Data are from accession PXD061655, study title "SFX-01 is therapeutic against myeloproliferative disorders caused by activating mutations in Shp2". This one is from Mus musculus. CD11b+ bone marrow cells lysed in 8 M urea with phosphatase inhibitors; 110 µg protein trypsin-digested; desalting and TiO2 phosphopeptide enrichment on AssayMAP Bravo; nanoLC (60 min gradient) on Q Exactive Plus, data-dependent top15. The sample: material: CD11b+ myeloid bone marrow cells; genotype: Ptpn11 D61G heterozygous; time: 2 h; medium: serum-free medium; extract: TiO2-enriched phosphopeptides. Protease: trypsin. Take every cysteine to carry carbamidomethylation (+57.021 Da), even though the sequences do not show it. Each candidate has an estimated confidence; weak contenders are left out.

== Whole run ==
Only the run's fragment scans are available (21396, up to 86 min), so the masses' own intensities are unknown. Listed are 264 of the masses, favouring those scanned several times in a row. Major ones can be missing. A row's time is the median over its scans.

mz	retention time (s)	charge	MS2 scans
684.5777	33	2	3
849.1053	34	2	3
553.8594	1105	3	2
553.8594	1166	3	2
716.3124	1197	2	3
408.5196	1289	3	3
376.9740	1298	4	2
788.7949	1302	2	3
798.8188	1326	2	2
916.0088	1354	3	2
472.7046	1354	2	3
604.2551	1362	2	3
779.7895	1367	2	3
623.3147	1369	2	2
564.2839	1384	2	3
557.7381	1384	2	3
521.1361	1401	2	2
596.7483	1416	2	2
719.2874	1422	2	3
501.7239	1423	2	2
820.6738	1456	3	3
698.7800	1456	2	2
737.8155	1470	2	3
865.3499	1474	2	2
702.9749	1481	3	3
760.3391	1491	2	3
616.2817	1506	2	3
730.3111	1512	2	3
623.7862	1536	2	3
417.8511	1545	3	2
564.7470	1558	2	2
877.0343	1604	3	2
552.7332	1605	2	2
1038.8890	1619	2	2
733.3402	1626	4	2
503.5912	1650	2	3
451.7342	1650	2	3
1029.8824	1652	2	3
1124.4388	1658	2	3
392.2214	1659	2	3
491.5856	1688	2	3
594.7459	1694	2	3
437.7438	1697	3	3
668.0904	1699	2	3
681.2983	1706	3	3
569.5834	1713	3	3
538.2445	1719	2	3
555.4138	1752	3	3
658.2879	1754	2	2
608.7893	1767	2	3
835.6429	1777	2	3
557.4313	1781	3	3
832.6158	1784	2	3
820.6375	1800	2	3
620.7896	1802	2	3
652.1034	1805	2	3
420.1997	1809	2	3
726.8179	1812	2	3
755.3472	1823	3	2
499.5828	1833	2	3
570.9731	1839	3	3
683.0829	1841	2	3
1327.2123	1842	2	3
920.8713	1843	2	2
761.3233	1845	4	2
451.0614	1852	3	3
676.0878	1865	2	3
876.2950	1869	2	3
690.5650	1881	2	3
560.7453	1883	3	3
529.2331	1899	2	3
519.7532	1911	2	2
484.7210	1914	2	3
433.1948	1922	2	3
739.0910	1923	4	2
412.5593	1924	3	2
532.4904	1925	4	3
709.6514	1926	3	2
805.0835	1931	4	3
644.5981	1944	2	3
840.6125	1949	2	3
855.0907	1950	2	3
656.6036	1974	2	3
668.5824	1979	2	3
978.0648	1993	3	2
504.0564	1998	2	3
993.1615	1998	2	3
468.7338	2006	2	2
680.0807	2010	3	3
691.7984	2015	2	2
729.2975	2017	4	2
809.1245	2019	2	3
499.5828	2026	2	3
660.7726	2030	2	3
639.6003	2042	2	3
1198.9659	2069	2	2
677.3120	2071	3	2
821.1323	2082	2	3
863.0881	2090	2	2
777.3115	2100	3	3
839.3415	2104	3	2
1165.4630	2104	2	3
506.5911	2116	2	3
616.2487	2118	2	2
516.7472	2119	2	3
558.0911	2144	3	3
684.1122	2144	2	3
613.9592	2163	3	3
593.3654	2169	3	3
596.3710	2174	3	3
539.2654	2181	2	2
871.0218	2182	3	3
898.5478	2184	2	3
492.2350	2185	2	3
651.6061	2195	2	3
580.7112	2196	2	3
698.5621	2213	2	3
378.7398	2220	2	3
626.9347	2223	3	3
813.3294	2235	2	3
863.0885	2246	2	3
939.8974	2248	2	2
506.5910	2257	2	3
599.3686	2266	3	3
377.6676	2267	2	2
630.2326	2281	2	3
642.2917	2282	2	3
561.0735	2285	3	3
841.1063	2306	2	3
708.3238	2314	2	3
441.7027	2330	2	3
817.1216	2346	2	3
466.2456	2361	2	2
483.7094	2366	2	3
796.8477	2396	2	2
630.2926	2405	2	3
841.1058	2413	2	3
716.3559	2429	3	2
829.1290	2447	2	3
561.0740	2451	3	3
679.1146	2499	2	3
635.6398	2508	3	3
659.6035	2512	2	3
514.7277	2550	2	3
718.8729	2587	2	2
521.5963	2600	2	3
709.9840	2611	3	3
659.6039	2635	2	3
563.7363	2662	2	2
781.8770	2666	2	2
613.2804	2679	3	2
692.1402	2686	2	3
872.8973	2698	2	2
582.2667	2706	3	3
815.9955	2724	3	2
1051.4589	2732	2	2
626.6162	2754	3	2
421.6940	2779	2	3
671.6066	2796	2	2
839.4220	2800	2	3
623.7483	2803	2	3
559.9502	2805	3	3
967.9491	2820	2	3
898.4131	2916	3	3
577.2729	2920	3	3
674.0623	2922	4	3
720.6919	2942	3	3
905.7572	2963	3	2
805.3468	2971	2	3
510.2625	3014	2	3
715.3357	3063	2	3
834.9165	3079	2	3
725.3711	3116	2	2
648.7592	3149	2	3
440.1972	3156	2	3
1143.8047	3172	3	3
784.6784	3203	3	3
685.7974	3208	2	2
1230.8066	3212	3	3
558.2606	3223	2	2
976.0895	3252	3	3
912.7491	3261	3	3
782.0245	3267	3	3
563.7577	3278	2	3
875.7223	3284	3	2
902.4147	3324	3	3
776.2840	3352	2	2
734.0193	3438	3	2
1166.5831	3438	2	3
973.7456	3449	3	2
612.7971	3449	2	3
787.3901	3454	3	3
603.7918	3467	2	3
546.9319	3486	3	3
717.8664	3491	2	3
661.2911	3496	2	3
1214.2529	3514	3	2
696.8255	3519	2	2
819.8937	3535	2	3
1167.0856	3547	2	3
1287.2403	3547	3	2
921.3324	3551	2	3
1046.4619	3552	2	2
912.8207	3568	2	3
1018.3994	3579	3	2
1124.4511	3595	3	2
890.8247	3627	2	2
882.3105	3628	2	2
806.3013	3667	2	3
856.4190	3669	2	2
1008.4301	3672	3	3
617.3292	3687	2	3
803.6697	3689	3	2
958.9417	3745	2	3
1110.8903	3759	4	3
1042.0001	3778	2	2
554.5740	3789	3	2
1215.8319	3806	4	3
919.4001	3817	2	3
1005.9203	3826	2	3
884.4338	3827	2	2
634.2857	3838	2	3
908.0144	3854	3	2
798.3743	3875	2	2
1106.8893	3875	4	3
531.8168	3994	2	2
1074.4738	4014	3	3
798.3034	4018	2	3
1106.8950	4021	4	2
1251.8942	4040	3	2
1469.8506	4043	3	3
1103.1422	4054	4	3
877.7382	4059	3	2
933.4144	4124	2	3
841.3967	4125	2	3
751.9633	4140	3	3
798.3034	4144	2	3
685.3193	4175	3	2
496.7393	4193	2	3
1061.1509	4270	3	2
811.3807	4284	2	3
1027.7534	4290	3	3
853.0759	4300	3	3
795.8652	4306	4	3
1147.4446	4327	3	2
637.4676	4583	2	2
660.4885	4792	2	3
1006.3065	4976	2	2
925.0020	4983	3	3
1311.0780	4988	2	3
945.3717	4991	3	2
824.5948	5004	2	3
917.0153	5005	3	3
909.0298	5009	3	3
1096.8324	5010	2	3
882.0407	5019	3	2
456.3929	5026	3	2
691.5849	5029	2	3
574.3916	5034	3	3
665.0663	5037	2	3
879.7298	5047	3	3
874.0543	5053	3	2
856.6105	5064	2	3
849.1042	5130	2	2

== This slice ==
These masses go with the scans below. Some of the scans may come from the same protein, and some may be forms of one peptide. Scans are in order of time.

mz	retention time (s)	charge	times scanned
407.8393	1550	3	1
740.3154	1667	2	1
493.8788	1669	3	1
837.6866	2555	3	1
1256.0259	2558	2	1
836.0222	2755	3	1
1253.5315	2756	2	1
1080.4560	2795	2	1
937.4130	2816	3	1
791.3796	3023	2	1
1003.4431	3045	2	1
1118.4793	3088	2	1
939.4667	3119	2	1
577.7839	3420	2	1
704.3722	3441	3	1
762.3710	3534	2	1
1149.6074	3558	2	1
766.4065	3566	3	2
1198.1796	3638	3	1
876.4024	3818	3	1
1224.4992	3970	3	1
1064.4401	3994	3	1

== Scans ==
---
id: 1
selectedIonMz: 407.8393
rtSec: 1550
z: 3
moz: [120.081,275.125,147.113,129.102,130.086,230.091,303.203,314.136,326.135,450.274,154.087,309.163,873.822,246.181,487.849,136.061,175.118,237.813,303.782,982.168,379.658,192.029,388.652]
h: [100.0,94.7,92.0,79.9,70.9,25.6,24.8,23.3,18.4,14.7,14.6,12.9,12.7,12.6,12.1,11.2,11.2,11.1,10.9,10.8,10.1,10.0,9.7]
Peptide call: HHS(+79.97)DTNFGVK 0.95; HHSDT(+79.97)NFGVK 0.05
Peak annotations (top candidate): 147.113 y1 | 246.181 y2 | 303.203 y3 | 450.274 y4 | 275.125 b2 | 129.102 y1-H2O | 130.086 y1-NH3 | 230.091 b4-H3PO4²⁺ | 120.081 immonium F

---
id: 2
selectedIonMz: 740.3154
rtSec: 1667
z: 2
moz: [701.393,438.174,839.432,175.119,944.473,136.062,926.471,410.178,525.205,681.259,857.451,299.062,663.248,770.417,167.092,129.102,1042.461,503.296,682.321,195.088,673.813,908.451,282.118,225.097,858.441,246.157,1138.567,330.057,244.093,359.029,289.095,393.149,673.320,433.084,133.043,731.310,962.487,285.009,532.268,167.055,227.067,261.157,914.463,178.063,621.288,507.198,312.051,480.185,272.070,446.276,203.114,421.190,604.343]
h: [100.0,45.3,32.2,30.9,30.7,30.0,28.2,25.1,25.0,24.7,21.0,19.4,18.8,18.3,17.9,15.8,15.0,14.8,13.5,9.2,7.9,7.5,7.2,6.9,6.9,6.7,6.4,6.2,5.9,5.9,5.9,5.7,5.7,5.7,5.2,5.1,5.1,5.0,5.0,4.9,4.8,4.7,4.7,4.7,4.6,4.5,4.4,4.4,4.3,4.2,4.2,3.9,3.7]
Peptide call: DQGHSSS(+79.97)PTGSLAR 0.98
Peak annotations: 175.119 y1 | 246.157 y2 | 446.276 y4 | 503.296 y5 | 604.343 y6 | 701.393 y7 | 1042.461 y10 | 244.093 b2 | 438.174 b4 | 525.205 b5 | 770.417 y8-H3PO4 | 857.451 y9-H3PO4 | 944.473 y10-H3PO4 | 1138.567 y12-H3PO4 | 227.067 b2-NH3 | 507.198 b5-H2O | 681.259 b7-H3PO4 | 410.178 a4 | 731.310 parent-H2O²⁺ | 167.092 internal GH-CO | 195.088 internal GH | 225.097 internal HS

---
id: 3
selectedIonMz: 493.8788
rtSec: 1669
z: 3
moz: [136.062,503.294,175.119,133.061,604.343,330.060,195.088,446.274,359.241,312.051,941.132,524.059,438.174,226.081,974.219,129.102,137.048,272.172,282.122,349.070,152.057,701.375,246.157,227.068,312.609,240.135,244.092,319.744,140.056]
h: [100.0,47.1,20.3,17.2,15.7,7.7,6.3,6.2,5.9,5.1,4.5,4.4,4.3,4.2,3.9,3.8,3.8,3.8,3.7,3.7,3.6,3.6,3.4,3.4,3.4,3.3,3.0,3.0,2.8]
The same neutral mass as scan 2, in a different charge state and at about the same time. Recurring here: scan 2's b2, b4, y1, y2, y4, y5 and y6.
Peptide call: DQGHSSS(+79.97)PTGSLAR 0.65; DQGHSS(+79.97)SPTGSLAR 0.20; DQGHS(+79.97)SSPTGSLAR 0.10
Peak annotations (top candidate): 175.119 y1 | 246.157 y2 | 359.241 y3 | 446.274 y4 | 503.294 y5 | 604.343 y6 | 244.092 b2 | 438.174 b4 | 226.081 b2-H2O | 227.068 b2-NH3 | 282.122 internal GHS

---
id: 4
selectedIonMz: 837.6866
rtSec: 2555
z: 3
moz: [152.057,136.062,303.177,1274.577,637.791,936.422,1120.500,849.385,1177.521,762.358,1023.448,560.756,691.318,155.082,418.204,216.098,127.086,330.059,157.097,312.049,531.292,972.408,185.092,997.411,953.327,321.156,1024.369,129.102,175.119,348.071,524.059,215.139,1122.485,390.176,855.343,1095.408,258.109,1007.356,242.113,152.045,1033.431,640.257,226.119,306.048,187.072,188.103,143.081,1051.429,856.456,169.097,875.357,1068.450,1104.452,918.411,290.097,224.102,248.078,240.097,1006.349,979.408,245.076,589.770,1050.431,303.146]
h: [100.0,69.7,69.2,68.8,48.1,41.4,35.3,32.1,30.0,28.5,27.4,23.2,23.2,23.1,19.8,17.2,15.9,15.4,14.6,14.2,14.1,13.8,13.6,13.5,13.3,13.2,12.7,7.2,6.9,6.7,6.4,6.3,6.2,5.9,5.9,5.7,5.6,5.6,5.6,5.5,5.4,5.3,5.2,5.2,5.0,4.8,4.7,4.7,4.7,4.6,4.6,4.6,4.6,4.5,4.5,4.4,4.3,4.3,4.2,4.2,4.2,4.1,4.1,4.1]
Peptide call: NTADS(+79.97)PTGEAAAAPGPSSSACLDAGR 0.95
Peak annotations: 175.119 y1 | 303.177 y3 | 418.204 y4 | 531.292 y5 | 691.318 y6 | 762.358 y7 | 849.385 y8 | 936.422 y9 | 1023.448 y10 | 1120.500 y11 | 560.756 y11²⁺ | 1177.521 y12 | 1274.577 y13 | 637.791 y13²⁺ | 216.098 b2 | 953.327 b9 | 1024.369 b10 | 1095.408 b11 | 918.411 y9-H2O | 1104.452 y23-NH3²⁺ | 855.343 b9-H3PO4 | 1006.349 b10-H2O | 997.411 b11-H3PO4 | 1068.450 b12-H3PO4 | 188.103 a2 | 127.086 internal PG-CO | 143.081 internal AA | 155.082 internal PG | 157.097 internal PS-CO | 169.097 internal AP | 185.092 internal PS | 187.072 internal AD | 224.102 internal GPS-H2O | 226.119 internal APG | 240.097 internal GEA-H2O | 242.113 internal GPS | 258.109 internal GEA

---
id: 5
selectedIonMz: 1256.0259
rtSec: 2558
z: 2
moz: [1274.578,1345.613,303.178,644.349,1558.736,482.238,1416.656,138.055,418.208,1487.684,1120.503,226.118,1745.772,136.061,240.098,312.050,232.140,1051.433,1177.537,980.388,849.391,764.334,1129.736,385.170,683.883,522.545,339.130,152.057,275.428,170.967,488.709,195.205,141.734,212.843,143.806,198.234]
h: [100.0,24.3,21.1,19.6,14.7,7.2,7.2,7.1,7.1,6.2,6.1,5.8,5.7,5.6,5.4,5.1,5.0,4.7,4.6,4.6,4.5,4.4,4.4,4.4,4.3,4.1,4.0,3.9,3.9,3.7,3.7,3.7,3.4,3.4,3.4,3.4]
Same neutral mass as scan 4, at another charge and at about the same time. Shared peaks include that scan's y3, y4, y8, y11, y12 and y13.
Peptide call: NTADS(+79.97)PTGEAAAAPGPSSSACLDAGR 0.75; NTADSPT(+79.97)GEAAAAPGPSSSACLDAGR 0.10; NT(+79.97)ADSPTGEAAAAPGPSSSACLDAGR 0.05
Peak annotations (top candidate): 232.140 y2 | 303.178 y3 | 418.208 y4 | 849.391 y8 | 1120.503 y11 | 1177.537 y12 | 1274.578 y13 | 1345.613 y14 | 1416.656 y15 | 1487.684 y16 | 1558.736 y17 | 226.118 internal APG | 385.170 internal PTGE

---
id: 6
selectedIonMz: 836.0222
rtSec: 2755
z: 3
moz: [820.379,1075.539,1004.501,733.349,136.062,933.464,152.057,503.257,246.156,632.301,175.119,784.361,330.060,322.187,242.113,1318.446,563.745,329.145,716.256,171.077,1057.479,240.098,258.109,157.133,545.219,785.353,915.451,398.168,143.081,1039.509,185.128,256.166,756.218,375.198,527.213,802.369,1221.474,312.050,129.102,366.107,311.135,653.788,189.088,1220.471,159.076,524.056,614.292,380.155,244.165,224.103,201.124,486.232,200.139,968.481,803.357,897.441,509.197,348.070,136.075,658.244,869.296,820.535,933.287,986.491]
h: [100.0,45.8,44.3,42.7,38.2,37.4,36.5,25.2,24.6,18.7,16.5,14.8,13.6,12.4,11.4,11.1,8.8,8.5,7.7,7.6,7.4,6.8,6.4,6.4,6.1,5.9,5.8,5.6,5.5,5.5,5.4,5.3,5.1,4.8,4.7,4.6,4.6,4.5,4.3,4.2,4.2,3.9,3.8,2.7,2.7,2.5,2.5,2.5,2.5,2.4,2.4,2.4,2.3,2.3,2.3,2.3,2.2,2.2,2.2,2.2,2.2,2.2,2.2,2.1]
Peptide call: ASTS(+79.97)SEGSNSTDNIAALSTEQEAR 0.25; ASTSSEGS(+79.97)NSTDNIAALSTEQEAR 0.20; ASTSS(+79.97)EGSNSTDNIAALSTEQEAR 0.20; ASTSSEGSNS(+79.97)TDNIAALSTEQEAR 0.15
Peak annotations (top candidate): 175.119 y1 | 246.156 y2 | 375.198 y3 | 503.257 y4 | 632.301 y5 | 733.349 y6 | 820.379 y7 | 933.464 y8 | 1004.501 y9 | 1075.539 y10 | 159.076 b2 | 1318.446 b13 | 486.232 y4-NH3 | 614.292 y5-H2O | 802.369 y7-H2O | 915.451 y8-H2O | 986.491 y9-H2O | 242.113 b3-H2O | 329.145 b4-H3PO4 | 545.219 b6-H3PO4 | 1220.471 b13-H3PO4 | 143.081 internal AA | 157.133 internal IA-CO | 171.077 internal ST-H2O | 185.128 internal IA | 189.088 internal ST | 201.124 internal LS | 240.098 internal EQ-H2O | 256.166 internal IAA | 258.109 internal EQ

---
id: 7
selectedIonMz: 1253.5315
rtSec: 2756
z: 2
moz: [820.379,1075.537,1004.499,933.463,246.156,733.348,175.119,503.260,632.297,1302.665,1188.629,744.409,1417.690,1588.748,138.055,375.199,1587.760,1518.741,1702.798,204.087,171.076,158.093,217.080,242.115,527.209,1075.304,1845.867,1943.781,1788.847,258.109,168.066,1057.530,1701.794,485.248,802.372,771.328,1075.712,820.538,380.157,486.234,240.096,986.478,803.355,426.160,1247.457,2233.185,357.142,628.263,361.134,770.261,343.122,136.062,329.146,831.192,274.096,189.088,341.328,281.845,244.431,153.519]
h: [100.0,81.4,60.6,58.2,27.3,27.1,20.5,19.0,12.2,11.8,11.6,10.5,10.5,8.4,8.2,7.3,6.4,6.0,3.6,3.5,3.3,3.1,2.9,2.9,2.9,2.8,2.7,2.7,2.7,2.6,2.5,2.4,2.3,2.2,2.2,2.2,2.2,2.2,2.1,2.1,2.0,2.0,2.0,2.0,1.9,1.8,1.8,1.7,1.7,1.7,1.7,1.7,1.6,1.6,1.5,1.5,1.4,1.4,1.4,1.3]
Peptide call: ASTSSEGSNS(+79.97)TDNIAALSTEQEAR 0.45; ASTSSEGS(+79.97)NSTDNIAALSTEQEAR 0.25; ASTSS(+79.97)EGSNSTDNIAALSTEQEAR 0.10; ASTS(+79.97)SEGSNSTDNIAALSTEQEAR 0.10
Peak annotations (top candidate): 175.119 y1 | 246.156 y2 | 375.199 y3 | 503.260 y4 | 632.297 y5 | 733.348 y6 | 820.379 y7 | 933.463 y8 | 1004.499 y9 | 1075.537 y10 | 1188.629 y11 | 1302.665 y12 | 1417.690 y13 | 1518.741 y14 | 158.093 y1-NH3 | 485.248 y4-H2O | 486.234 y4-NH3 | 802.372 y7-H2O | 803.355 y7-NH3 | 1057.530 y10-H2O | 1587.760 y15-H3PO4 | 1701.794 y16-H3PO4 | 1788.847 y17-H3PO4 | 1845.867 y18-H3PO4 | 242.115 b3-H2O | 329.146 b4-H2O | 171.076 internal ST-H2O | 189.088 internal ST | 217.080 internal SE | 240.096 internal EQ-H2O | 258.109 internal EQ | 361.134 internal SSEG | 1702.798 y16-H3PO4 M+1

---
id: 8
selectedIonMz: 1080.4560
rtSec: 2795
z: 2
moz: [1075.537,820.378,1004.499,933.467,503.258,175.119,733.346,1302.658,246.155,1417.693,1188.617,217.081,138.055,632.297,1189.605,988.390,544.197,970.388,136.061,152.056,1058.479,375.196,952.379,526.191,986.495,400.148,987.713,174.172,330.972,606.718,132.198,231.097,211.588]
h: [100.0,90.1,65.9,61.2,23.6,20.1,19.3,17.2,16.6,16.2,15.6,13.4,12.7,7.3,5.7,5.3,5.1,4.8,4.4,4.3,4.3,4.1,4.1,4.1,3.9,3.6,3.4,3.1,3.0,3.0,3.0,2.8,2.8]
Peptide call: SEGSNS(+79.97)TDNIAALSTEQEAR 0.55; SEGS(+79.97)NSTDNIAALSTEQEAR 0.35
Peak annotations (top candidate): 175.119 y1 | 246.155 y2 | 375.196 y3 | 503.258 y4 | 632.297 y5 | 733.346 y6 | 820.378 y7 | 933.467 y8 | 1004.499 y9 | 1075.537 y10 | 1188.617 y11 | 1302.658 y12 | 1417.693 y13 | 217.081 b2 | 986.495 y9-H2O | 544.197 b6-H3PO4 | 231.097 internal TE

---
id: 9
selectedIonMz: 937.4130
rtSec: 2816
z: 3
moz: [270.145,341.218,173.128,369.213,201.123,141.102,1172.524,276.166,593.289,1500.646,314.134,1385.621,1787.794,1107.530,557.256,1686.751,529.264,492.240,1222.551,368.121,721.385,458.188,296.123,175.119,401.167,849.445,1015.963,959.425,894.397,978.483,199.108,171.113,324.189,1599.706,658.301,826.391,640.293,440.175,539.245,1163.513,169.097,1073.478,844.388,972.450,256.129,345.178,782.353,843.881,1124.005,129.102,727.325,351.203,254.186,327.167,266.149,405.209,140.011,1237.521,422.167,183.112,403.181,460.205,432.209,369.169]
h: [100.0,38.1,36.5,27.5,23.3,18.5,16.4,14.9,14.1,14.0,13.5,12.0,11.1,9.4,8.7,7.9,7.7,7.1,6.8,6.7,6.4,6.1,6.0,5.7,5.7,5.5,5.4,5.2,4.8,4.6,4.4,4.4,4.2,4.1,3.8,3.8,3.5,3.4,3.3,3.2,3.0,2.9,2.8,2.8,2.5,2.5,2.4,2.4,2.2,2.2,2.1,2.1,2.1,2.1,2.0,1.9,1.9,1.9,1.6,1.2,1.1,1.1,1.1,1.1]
Peptide call: SLS(+79.97)VPTDSGVTSVDYDEEQKTSETR 0.95
Peak annotations: 175.119 y1 | 276.166 y2 | 405.209 y3 | 492.240 y4 | 593.289 y5 | 721.385 y6 | 849.445 y7 | 978.483 y8 | 1107.530 y9 | 1222.551 y10 | 1385.621 y11 | 1500.646 y12 | 1599.706 y13 | 1686.751 y14 | 843.881 y14²⁺ | 1787.794 y15 | 894.397 y15²⁺ | 972.450 y17²⁺ | 1015.963 y18²⁺ | 1073.478 y19²⁺ | 1124.005 y20²⁺ | 1172.524 y21²⁺ | 201.123 b2 | 368.121 b3 | 1163.513 y21-H2O²⁺ | 183.112 b2-H2O | 270.145 b3-H3PO4 | 369.213 b4-H3PO4 | 826.391 b9-H3PO4 | 173.128 a2 | 171.113 internal PT-CO | 199.108 internal PT | 296.123 internal PTD-H2O | 314.134 internal PTD | 345.178 internal SGVT | 401.167 internal PTDS | 403.181 internal TSVD | 458.188 internal PTDSG | 557.256 internal PTDSGV | 844.388 y14²⁺ M+1

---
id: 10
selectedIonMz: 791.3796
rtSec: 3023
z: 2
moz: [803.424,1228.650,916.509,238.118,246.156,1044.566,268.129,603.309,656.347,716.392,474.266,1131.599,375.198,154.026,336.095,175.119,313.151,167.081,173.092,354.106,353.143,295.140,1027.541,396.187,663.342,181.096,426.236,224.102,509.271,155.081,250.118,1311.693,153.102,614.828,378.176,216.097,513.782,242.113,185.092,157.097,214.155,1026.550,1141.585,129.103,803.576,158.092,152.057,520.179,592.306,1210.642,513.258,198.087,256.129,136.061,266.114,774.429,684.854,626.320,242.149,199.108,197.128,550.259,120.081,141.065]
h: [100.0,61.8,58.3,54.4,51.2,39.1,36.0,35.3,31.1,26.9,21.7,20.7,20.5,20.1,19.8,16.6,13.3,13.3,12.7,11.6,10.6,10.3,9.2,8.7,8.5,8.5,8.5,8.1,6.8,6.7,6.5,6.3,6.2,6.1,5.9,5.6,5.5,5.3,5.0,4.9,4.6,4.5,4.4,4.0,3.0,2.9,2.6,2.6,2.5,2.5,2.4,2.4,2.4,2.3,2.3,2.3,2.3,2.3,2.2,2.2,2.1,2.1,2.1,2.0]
Peptide call: ATT(+79.97)PSQLSIEVEAR 0.99
Peak annotations: 175.119 y1 | 246.156 y2 | 375.198 y3 | 474.266 y4 | 603.309 y5 | 716.392 y6 | 803.424 y7 | 916.509 y8 | 1044.566 y9 | 1131.599 y10 | 1228.650 y11 | 614.828 y11²⁺ | 173.092 b2 | 354.106 b3 | 158.092 y1-NH3 | 1026.550 y9-H2O | 1027.541 y9-NH3 | 513.782 y9-H2O²⁺ | 1210.642 y11-H2O | 1311.693 y12-H3PO4 | 656.347 y12-H3PO4²⁺ | 155.081 b2-H2O | 256.129 b3-H3PO4 | 336.095 b3-H2O | 520.179 b5-H2O | 157.097 internal PS-CO | 167.081 internal PS-H2O | 185.092 internal PS | 198.087 internal SQ-H2O | 214.155 internal QL-CO | 216.097 internal SQ | 242.149 internal QL | 295.140 internal PSQ-H2O | 313.151 internal PSQ | 426.236 internal PSQL

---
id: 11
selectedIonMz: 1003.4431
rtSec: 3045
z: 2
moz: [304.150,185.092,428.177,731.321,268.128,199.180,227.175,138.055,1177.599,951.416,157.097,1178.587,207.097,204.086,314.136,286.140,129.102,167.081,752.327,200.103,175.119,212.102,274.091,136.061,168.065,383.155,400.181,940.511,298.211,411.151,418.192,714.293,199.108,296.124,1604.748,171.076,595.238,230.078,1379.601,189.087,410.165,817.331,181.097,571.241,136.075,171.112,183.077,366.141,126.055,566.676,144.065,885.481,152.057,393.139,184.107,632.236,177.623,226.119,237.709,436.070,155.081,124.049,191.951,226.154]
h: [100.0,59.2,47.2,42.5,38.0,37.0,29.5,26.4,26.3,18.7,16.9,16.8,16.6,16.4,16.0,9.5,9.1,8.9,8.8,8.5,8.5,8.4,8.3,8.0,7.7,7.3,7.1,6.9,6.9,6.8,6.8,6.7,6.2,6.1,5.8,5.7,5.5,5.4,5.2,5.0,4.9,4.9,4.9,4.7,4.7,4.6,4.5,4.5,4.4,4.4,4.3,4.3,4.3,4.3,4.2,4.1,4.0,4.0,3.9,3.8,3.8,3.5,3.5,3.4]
Peptide call: IIAQFS(+79.97)KDYEPTDNPST 0.90
Peak annotations: 207.097 y2 | 304.150 y3 | 418.192 y4 | 731.321 y7 | 227.175 b2 | 298.211 b3 | 189.087 y2-H2O | 286.140 y3-H2O | 400.181 y4-H2O | 714.293 y7-NH3 | 885.481 b8-H3PO4 | 1604.748 b14-H3PO4 | 199.180 a2 | 296.124 internal PTD-H2O | 314.136 internal PTD | 428.177 internal PTDN | 136.075 immonium Y

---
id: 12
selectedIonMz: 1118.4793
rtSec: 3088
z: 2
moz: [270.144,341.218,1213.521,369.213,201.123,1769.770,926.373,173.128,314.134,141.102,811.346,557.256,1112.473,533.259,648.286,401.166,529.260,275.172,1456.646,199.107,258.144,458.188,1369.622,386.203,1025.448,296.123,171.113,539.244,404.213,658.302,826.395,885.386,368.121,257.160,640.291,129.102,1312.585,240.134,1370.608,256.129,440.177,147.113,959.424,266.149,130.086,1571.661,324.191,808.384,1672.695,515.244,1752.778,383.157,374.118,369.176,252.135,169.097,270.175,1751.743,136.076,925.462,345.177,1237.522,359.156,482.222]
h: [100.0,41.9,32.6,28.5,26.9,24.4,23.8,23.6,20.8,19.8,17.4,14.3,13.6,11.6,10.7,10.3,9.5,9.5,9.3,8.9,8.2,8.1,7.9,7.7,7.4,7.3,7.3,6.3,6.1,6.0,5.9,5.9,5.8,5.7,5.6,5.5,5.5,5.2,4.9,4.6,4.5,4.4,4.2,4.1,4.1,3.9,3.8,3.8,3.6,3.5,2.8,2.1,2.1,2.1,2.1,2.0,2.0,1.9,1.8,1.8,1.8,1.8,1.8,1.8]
Against scan 9, this peptide measures about 574.27 Da lighter. Shared peaks include that scan's b2 and b3. Shifted by that mass: that scan's y6 to 147.113 (y1 here), y7 to 275.172 (y2 here), y8 to 404.213 (y3 here), y9 to 533.259 (y4 here), y10 to 648.286 (y5 here).
Peptide call: SLS(+79.97)VPTDSGVTSVDYDEEQK 0.99
Peak annotations: 147.113 y1 | 275.172 y2 | 404.213 y3 | 533.259 y4 | 648.286 y5 | 811.346 y6 | 926.373 y7 | 1025.448 y8 | 1112.473 y9 | 1213.521 y10 | 1312.585 y11 | 1369.622 y12 | 1456.646 y13 | 1571.661 y14 | 1769.770 y16 | 885.386 y16²⁺ | 201.123 b2 | 368.121 b3 | 129.102 y1-H2O | 130.086 y1-NH3 | 257.160 y2-H2O | 258.144 y2-NH3 | 386.203 y3-H2O | 515.244 y4-H2O | 1751.743 y16-H2O | 270.144 b3-H3PO4 | 369.213 b4-H3PO4 | 826.395 b9-H3PO4 | 925.462 b10-H3PO4 | 173.128 a2 | 171.113 internal PT-CO | 199.107 internal PT | 296.123 internal PTD-H2O | 314.134 internal PTD | 345.177 internal SGVT | 359.156 internal DSGV | 374.118 internal DEE | 401.166 internal PTDS | 458.188 internal PTDSG | 557.256 internal PTDSGV | 136.076 immonium Y

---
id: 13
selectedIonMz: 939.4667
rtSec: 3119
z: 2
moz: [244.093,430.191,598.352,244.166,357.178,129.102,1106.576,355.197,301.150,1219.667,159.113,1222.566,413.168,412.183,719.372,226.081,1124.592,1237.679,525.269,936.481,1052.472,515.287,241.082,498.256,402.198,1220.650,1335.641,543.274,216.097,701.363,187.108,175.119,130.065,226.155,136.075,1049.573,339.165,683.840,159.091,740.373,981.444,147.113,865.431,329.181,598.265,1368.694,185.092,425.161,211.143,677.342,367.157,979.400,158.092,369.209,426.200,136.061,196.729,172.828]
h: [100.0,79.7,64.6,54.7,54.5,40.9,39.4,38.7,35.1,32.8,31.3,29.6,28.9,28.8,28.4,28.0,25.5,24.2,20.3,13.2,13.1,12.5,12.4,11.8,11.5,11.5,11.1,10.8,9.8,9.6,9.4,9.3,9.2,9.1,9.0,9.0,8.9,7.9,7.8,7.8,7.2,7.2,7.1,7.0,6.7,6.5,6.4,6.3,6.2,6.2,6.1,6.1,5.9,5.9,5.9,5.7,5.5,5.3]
Peptide call: SVNEILGLAESS(+79.97)PKEPK 0.85; SVNEILGLAES(+79.97)SPKEPK 0.15
Peak annotations (top candidate): 147.113 y1 | 244.166 y2 | 598.352 y5 | 981.444 y8 | 1052.472 y9 | 1222.566 y11 | 1335.641 y12 | 187.108 b2 | 301.150 b3 | 430.191 b4 | 543.274 b5 | 129.102 y1-H2O | 226.155 y2-H2O | 355.197 y3-H2O | 1124.592 y11-H3PO4 | 1237.679 y12-H3PO4 | 412.183 b4-H2O | 413.168 b4-NH3 | 525.269 b5-H2O | 159.113 a2 | 402.198 a4 | 216.097 internal NE-CO | 226.081 internal NE-H2O | 244.093 internal NE | 339.165 internal NEI-H2O | 357.178 internal NEI

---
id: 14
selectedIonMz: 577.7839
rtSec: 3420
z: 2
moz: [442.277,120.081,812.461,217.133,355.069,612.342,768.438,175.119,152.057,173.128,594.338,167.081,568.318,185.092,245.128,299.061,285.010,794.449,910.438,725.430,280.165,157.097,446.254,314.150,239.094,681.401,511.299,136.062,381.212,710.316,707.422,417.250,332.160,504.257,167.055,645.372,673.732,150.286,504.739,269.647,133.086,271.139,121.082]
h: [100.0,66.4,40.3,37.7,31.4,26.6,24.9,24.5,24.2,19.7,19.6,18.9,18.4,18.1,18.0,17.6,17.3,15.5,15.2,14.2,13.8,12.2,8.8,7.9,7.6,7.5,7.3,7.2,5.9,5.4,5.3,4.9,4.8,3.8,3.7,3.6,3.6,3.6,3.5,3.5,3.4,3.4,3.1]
Peptide call: FPSLTS(+79.97)PGLR 0.95
Peak annotations: 175.119 y1 | 442.277 y4 | 710.316 y6 | 910.438 y8 | 245.128 b2 | 332.160 b3 | 511.299 y5-H3PO4 | 612.342 y6-H3PO4 | 725.430 y7-H3PO4 | 812.461 y8-H3PO4 | 314.150 b3-H2O | 217.133 a2 | 157.097 internal PS-CO | 167.081 internal PS-H2O | 185.092 internal PS | 120.081 immonium F | 121.082 immonium F M+1

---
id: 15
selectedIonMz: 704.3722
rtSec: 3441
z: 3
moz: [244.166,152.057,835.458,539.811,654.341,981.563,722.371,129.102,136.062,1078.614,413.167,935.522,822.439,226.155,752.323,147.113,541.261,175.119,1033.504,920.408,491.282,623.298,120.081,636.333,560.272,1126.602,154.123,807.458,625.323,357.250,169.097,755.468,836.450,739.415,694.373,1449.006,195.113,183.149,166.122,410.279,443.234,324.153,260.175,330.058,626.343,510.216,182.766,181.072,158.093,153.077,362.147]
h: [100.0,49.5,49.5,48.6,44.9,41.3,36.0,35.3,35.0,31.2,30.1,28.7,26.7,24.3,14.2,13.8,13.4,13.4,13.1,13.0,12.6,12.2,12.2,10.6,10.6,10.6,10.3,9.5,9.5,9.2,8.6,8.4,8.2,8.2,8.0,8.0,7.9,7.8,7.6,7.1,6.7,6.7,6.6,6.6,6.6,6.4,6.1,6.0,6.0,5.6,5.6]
Peptide call: S(+79.97)LVKDEPALPPEGELVLPK 0.99
Peak annotations: 147.113 y1 | 244.166 y2 | 357.250 y3 | 755.468 y7 | 981.563 y9 | 491.282 y9²⁺ | 1078.614 y10 | 539.811 y10²⁺ | 752.323 b6 | 920.408 b8 | 1033.504 b9 | 129.102 y1-H2O | 226.155 y2-H2O | 362.147 b3-H2O | 410.279 b4-H3PO4 | 654.341 b6-H3PO4 | 822.439 b8-H3PO4 | 935.522 b9-H3PO4 | 169.097 internal PA | 195.113 internal PP | 324.153 internal PPE | 413.167 internal DEPA | 510.216 internal PPEGE | 625.323 internal PEGELV

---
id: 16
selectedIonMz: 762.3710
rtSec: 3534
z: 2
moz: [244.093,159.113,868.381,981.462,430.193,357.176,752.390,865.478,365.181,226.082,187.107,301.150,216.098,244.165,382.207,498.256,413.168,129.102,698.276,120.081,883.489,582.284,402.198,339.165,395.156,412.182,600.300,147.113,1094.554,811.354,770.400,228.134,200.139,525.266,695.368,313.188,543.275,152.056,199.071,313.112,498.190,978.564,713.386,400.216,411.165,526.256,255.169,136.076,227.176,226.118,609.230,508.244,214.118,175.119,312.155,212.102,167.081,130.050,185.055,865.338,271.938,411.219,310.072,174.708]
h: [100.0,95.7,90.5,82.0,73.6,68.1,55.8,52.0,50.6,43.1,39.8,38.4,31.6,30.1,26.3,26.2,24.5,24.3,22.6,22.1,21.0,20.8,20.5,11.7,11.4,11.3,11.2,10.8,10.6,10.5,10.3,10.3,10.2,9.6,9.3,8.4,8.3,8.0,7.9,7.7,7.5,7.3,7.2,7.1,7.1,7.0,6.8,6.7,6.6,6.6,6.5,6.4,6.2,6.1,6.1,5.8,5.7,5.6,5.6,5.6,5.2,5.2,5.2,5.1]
Against scan 13, the neutral mass is about 354.19 Da lighter. Recurring here: scan 13's b2, b3, b4, b5, y1 and y2. Moved by the same mass: scan 13's y9 to 698.276 (y6 here), y11 to 868.381 (y8 here), y12 to 981.462 (y9 here).
Peptide call: SVNEILGLAESS(+79.97)PK 0.98
Peak annotations: 147.113 y1 | 244.165 y2 | 411.165 y3 | 498.190 y4 | 698.276 y6 | 811.354 y7 | 868.381 y8 | 981.462 y9 | 1094.554 y10 | 187.107 b2 | 301.150 b3 | 430.193 b4 | 543.275 b5 | 713.386 b7 | 129.102 y1-H2O | 313.188 y3-H3PO4 | 400.216 y4-H3PO4 | 609.230 y5-H2O | 600.300 y6-H3PO4 | 770.400 y8-H3PO4 | 883.489 y9-H3PO4 | 412.182 b4-H2O | 413.168 b4-NH3 | 525.266 b5-H2O | 526.256 b5-NH3 | 695.368 b7-H2O | 159.113 a2 | 402.198 a4 | 214.118 internal VN | 216.098 internal NE-CO | 226.082 internal NE-H2O | 227.176 internal IL | 244.093 internal NE | 339.165 internal NEI-H2O | 357.176 internal NEI

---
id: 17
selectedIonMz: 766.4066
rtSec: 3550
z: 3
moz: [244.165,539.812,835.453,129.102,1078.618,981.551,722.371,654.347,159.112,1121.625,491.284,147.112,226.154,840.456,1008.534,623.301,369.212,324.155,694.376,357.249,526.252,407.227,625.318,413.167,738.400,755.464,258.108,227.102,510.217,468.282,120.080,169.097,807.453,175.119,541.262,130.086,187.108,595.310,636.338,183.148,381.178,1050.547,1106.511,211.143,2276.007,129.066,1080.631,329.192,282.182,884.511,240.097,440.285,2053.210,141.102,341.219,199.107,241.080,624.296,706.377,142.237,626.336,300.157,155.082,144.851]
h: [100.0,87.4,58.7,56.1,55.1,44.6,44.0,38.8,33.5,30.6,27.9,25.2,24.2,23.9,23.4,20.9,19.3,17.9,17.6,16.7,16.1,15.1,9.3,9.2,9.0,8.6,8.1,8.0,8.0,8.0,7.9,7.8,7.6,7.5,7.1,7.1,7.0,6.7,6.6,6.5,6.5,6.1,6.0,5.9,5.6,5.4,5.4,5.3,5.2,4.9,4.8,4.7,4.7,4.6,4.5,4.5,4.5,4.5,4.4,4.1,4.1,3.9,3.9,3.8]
Against scan 15, this peptide measures about 186.10 Da heavier. The peaks in common include that scan's y1, y2, y3, y7, y9, y9²⁺, y10 and y10²⁺. Shifted by that mass: scan 15's b8 to 1106.511 (b10 here).
Peptide call: SVS(+79.97)LVKDEPALPPEGELVLPK 0.65; S(+79.97)VSLVKDEPALPPEGELVLPK 0.30
Peak annotations (top candidate): 147.112 y1 | 244.165 y2 | 357.249 y3 | 755.464 y7 | 884.511 y8 | 981.551 y9 | 491.284 y9²⁺ | 1078.618 y10 | 539.812 y10²⁺ | 187.108 b2 | 1106.511 b10 | 129.102 y1-H2O | 130.086 y1-NH3 | 226.154 y2-H2O | 341.219 y6-NH3²⁺ | 169.097 b2-H2O | 369.212 b4-H3PO4 | 468.282 b5-H3PO4 | 840.456 b8-H3PO4 | 1008.534 b10-H3PO4 | 1121.625 b11-H3PO4 | 159.112 a2 | 183.148 internal LP-CO | 199.107 internal EP-CO | 211.143 internal LP | 227.102 internal EP | 282.182 internal PAL | 300.157 internal GEL | 324.155 internal PPE | 381.178 internal PPEG | 413.167 internal DEPA | 510.217 internal PPEGE | 526.252 internal PEGEL | 623.301 internal PPEGEL | 625.318 internal PEGELV

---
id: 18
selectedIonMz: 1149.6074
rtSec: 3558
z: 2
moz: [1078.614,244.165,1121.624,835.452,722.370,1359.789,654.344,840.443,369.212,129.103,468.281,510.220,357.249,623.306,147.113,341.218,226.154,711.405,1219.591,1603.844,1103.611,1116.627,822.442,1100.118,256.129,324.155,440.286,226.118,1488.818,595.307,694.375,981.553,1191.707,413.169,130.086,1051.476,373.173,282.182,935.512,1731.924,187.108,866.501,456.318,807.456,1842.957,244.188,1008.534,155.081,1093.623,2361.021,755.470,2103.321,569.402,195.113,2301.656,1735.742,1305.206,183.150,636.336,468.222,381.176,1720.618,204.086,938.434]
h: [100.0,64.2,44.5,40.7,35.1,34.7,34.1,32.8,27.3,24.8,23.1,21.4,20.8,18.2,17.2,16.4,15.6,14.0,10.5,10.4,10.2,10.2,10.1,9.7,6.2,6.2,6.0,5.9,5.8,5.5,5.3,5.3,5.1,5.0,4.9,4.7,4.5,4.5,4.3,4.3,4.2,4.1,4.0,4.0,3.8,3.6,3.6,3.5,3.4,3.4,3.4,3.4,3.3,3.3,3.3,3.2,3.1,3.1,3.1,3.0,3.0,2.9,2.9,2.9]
Peptide call: S(+79.97)VSLVKDEPALPPEGELVLPK at M+1 0.50; SVS(+79.97)LVKDEPALPPEGELVLPK at M+1 0.45
Peak annotations (top candidate): 147.113 y1 | 244.165 y2 | 357.249 y3 | 456.318 y4 | 569.402 y5 | 755.470 y7 | 981.553 y9 | 1078.614 y10 | 1191.707 y11 | 1359.789 y13 | 1488.818 y14 | 1603.844 y15 | 1731.924 y16 | 938.434 b8 | 1219.591 b11 | 129.103 y1-H2O | 130.086 y1-NH3 | 226.154 y2-H2O | 866.501 y8-H2O | 256.129 b3-H3PO4 | 369.212 b4-H3PO4 | 468.281 b5-H3PO4 | 711.405 b7-H3PO4 | 840.443 b8-H3PO4 | 1008.534 b10-H3PO4 | 1121.624 b11-H3PO4 | 1842.957 b18-H3PO4 | 1100.118 parent-H3PO4²⁺ | 187.108 internal VS | 195.113 internal PP | 282.182 internal PAL | 324.155 internal PPE | 373.173 internal KDE | 381.176 internal PPEG | 413.169 internal DEPA | 510.220 internal PPEGE | 623.306 internal PPEGEL

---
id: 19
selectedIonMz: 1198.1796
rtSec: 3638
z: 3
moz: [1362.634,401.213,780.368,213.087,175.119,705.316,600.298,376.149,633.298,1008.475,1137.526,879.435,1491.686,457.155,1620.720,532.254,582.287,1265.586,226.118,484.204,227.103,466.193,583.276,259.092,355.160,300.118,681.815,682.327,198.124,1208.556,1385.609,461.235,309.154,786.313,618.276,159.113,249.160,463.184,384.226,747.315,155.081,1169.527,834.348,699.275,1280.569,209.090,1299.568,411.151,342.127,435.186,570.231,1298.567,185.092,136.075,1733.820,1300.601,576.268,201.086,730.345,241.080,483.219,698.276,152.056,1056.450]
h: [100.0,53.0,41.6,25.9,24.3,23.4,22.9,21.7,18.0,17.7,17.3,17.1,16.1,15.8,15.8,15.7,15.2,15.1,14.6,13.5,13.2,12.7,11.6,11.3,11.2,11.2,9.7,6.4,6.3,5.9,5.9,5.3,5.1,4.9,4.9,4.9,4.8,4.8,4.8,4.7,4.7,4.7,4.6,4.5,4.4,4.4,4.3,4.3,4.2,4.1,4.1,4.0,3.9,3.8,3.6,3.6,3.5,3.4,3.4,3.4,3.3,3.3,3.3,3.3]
Peptide call: S(+79.97)VSKSEPEDDIESPDYIEEPGAEEVFTMPER at M+1 0.40; SVS(+79.97)KSEPEDDIESPDYIEEPGAEEVFTMPER at M+1 0.35; SVSKS(+79.97)EPEDDIESPDYIEEPGAEEVFTMPER at M+1 0.25
Peak annotations (top candidate): 175.119 y1 | 401.213 y3 | 532.254 y4 | 633.298 y5 | 780.368 y6 | 879.435 y7 | 1008.475 y8 | 1137.526 y9 | 1208.556 y10 | 1265.586 y11 | 1362.634 y12 | 681.815 y12²⁺ | 1491.686 y13 | 1620.720 y14 | 1733.820 y15 | 698.276 b6 | 384.226 b4-H3PO4 | 600.298 b6-H3PO4 | 1056.450 b10-H3PO4 | 1169.527 b11-H3PO4 | 1298.567 b12-H3PO4 | 1385.609 b13-H3PO4 | 155.081 internal PG | 185.092 internal SP | 201.086 internal AE | 209.090 internal EP-H2O | 213.087 internal PD | 226.118 internal PGA | 227.103 internal EP | 241.080 internal EE-H2O | 259.092 internal EE | 300.118 internal SPD | 342.127 internal PED | 355.160 internal EPGA | 376.149 internal PDY | 457.155 internal PEDD | 463.184 internal SPDY | 484.204 internal PGAEE | 618.276 internal PDYIE | 747.315 internal PDYIEE | 136.075 immonium Y | 699.275 b6 M+1 | 1299.568 b12-H3PO4 M+1

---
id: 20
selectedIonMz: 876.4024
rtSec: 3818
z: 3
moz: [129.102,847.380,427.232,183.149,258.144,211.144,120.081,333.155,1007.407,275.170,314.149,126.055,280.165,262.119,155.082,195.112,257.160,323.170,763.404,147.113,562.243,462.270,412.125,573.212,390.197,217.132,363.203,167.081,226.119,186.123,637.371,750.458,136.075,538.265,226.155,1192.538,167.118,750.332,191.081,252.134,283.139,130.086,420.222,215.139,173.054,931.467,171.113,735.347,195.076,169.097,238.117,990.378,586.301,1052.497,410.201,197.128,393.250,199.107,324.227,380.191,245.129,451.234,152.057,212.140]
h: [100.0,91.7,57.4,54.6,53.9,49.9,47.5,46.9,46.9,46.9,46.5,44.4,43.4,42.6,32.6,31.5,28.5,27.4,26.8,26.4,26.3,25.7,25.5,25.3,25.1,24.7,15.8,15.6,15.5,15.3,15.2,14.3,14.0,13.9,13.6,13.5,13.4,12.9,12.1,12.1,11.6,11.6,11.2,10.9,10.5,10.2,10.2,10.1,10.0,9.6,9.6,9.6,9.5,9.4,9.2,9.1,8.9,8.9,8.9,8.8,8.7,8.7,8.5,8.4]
Peptide call: LPFS(+79.97)PIITLEEDGKCPSTGDDQK 0.99
Peak annotations: 147.113 y1 | 275.170 y2 | 390.197 y3 | 562.243 y5 | 750.332 y7 | 847.380 y8 | 1007.407 y9 | 1192.538 y11 | 211.144 b2 | 735.347 b6 | 129.102 y1-H2O | 130.086 y1-NH3 | 257.160 y2-H2O | 258.144 y2-NH3 | 990.378 y9-NH3 | 427.232 b4-H3PO4 | 637.371 b6-H3PO4 | 750.458 b7-H3PO4 | 931.467 b8-H2O | 183.149 a2 | 173.054 internal DG | 186.123 internal GK | 197.128 internal IT-H2O | 215.139 internal IT | 217.132 internal PF-CO | 245.129 internal PF | 324.227 internal PII | 412.125 internal PFS(+79.97) | 573.212 internal PSTGDD | 120.081 immonium F

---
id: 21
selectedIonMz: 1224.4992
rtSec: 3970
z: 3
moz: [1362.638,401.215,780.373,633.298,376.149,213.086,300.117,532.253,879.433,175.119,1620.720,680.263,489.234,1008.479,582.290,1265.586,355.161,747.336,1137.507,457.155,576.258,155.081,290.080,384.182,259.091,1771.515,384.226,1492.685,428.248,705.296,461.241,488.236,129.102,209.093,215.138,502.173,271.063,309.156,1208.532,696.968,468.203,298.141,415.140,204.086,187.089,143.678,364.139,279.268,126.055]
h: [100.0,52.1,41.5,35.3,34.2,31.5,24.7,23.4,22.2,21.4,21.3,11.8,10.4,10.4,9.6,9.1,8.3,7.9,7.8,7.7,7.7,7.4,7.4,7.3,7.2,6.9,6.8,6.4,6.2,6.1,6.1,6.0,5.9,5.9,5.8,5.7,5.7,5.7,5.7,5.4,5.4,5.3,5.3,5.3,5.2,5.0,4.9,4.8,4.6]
Peptide call: SVS(+79.97)KSEPEDDIES(+79.97)PDYIEEPGAEEVFTMPER 0.25; S(+79.97)VSKSEPEDDIES(+79.97)PDYIEEPGAEEVFTMPER 0.20; SVSKS(+79.97)EPEDDIES(+79.97)PDYIEEPGAEEVFTMPER 0.15; SVS(+79.97)KS(+79.97)EPEDDIESPDYIEEPGAEEVFTMPER 0.10
Peak annotations (top candidate): 175.119 y1 | 401.215 y3 | 532.253 y4 | 633.298 y5 | 780.373 y6 | 879.433 y7 | 1008.479 y8 | 1137.507 y9 | 1265.586 y11 | 1362.638 y12 | 1620.720 y14 | 384.182 y3-NH3 | 384.226 b4-H3PO4 | 680.263 b6-H2O | 155.081 internal PG | 213.086 internal PD | 259.091 internal EE | 355.161 internal EPGA | 376.149 internal PDY | 457.155 internal PEDD | 489.234 internal PDYI

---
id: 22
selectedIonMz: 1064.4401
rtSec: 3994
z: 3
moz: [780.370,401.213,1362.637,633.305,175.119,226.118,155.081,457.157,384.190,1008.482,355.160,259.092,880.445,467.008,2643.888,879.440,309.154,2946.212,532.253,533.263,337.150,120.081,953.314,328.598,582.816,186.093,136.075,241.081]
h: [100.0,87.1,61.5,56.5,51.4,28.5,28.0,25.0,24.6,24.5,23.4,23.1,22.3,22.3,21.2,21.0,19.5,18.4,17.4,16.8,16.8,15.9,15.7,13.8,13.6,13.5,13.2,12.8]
Peptide call: SEPEDDIES(+79.97)PDYIEEPGAEEVFTMPER at M+1 0.65; S(+79.97)EPEDDIESPDYIEEPGAEEVFTMPER at M+1 0.20
Peak annotations (top candidate): 175.119 y1 | 401.213 y3 | 532.253 y4 | 633.305 y5 | 780.370 y6 | 879.440 y7 | 1008.482 y8 | 1362.637 y12 | 384.190 y3-NH3 | 155.081 internal PG | 226.118 internal PGA | 241.081 internal EE-H2O | 259.092 internal EE | 355.160 internal EPGA | 457.157 internal PEDD | 120.081 immonium F | 136.075 immonium Y | 880.445 y7 M+1

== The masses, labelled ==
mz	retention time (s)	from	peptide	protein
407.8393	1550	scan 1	HHS(+79.97)DTNFGVK (site uncertain)	Nhsl2
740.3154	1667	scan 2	DQGHSSS(+79.97)PTGSLAR	Nhsl2
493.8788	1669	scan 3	DQGHSSS(+79.97)PTGSLAR (site uncertain)	Nhsl2
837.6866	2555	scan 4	NTADS(+79.97)PTGEAAAAPGPSSSACLDAGR	Nhsl2
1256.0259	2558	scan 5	NTADS(+79.97)PTGEAAAAPGPSSSACLDAGR (site uncertain)	Nhsl2
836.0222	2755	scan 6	ASTS(+79.97)SEGSNSTDNIAALSTEQEAR (only a guess)	Nhsl2, if the peptide is right
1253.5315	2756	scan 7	ASTSSEGSNS(+79.97)TDNIAALSTEQEAR (site uncertain)	Nhsl2
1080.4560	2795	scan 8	SEGSNS(+79.97)TDNIAALSTEQEAR (site uncertain)	Nhsl2
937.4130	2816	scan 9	SLS(+79.97)VPTDSGVTSVDYDEEQKTSETR	Nhsl2
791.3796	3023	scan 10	ATT(+79.97)PSQLSIEVEAR	Nhsl2
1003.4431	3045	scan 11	IIAQFS(+79.97)KDYEPTDNPST	Nhsl2
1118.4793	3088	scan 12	SLS(+79.97)VPTDSGVTSVDYDEEQK	Nhsl2
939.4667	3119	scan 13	SVNEILGLAESS(+79.97)PKEPK (site uncertain)	Caap1
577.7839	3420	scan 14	FPSLTS(+79.97)PGLR	Nhsl2
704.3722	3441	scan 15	S(+79.97)LVKDEPALPPEGELVLPK	Nhsl2
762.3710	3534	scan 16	SVNEILGLAESS(+79.97)PK	Caap1
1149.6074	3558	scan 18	S(+79.97)VSLVKDEPALPPEGELVLPK at M+1 (site uncertain)	Nhsl2
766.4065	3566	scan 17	SVS(+79.97)LVKDEPALPPEGELVLPK (site uncertain)	Nhsl2
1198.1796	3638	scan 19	S(+79.97)VSKSEPEDDIESPDYIEEPGAEEVFTMPER at M+1 (site uncertain)	Nhsl2
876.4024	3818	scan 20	LPFS(+79.97)PIITLEEDGKCPSTGDDQK	Nhsl2
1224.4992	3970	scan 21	SVS(+79.97)KSEPEDDIES(+79.97)PDYIEEPGAEEVFTMPER (only a guess)	Nhsl2, if the peptide is right
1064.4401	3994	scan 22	SEPEDDIES(+79.97)PDYIEEPGAEEVFTMPER at M+1 (site uncertain)	Nhsl2

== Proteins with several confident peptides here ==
- Scans 1, 2, 3, 4, 5, 7, 8, 9, 10, 11, 12, 14, 15, 17, 18, 19, 20 and 22: 15 peptides of NHS-like protein 2 (Nhsl2, B1AXH1). These scans cover residues 295-308, 336-345, 497-521, 526-549, 573-593, 683-696, 798-807, 834-864, 1025-1047, 1141-1166 and 1203-1219 of its 1219 residues. Scans 6 and 21 may belong here too.
- Scans 13 and 16: 2 peptides of Caspase activity and apoptosis inhibitor 1 (Caap1, Q8VDY9). These scans cover residues 296-312 of its 356 residues.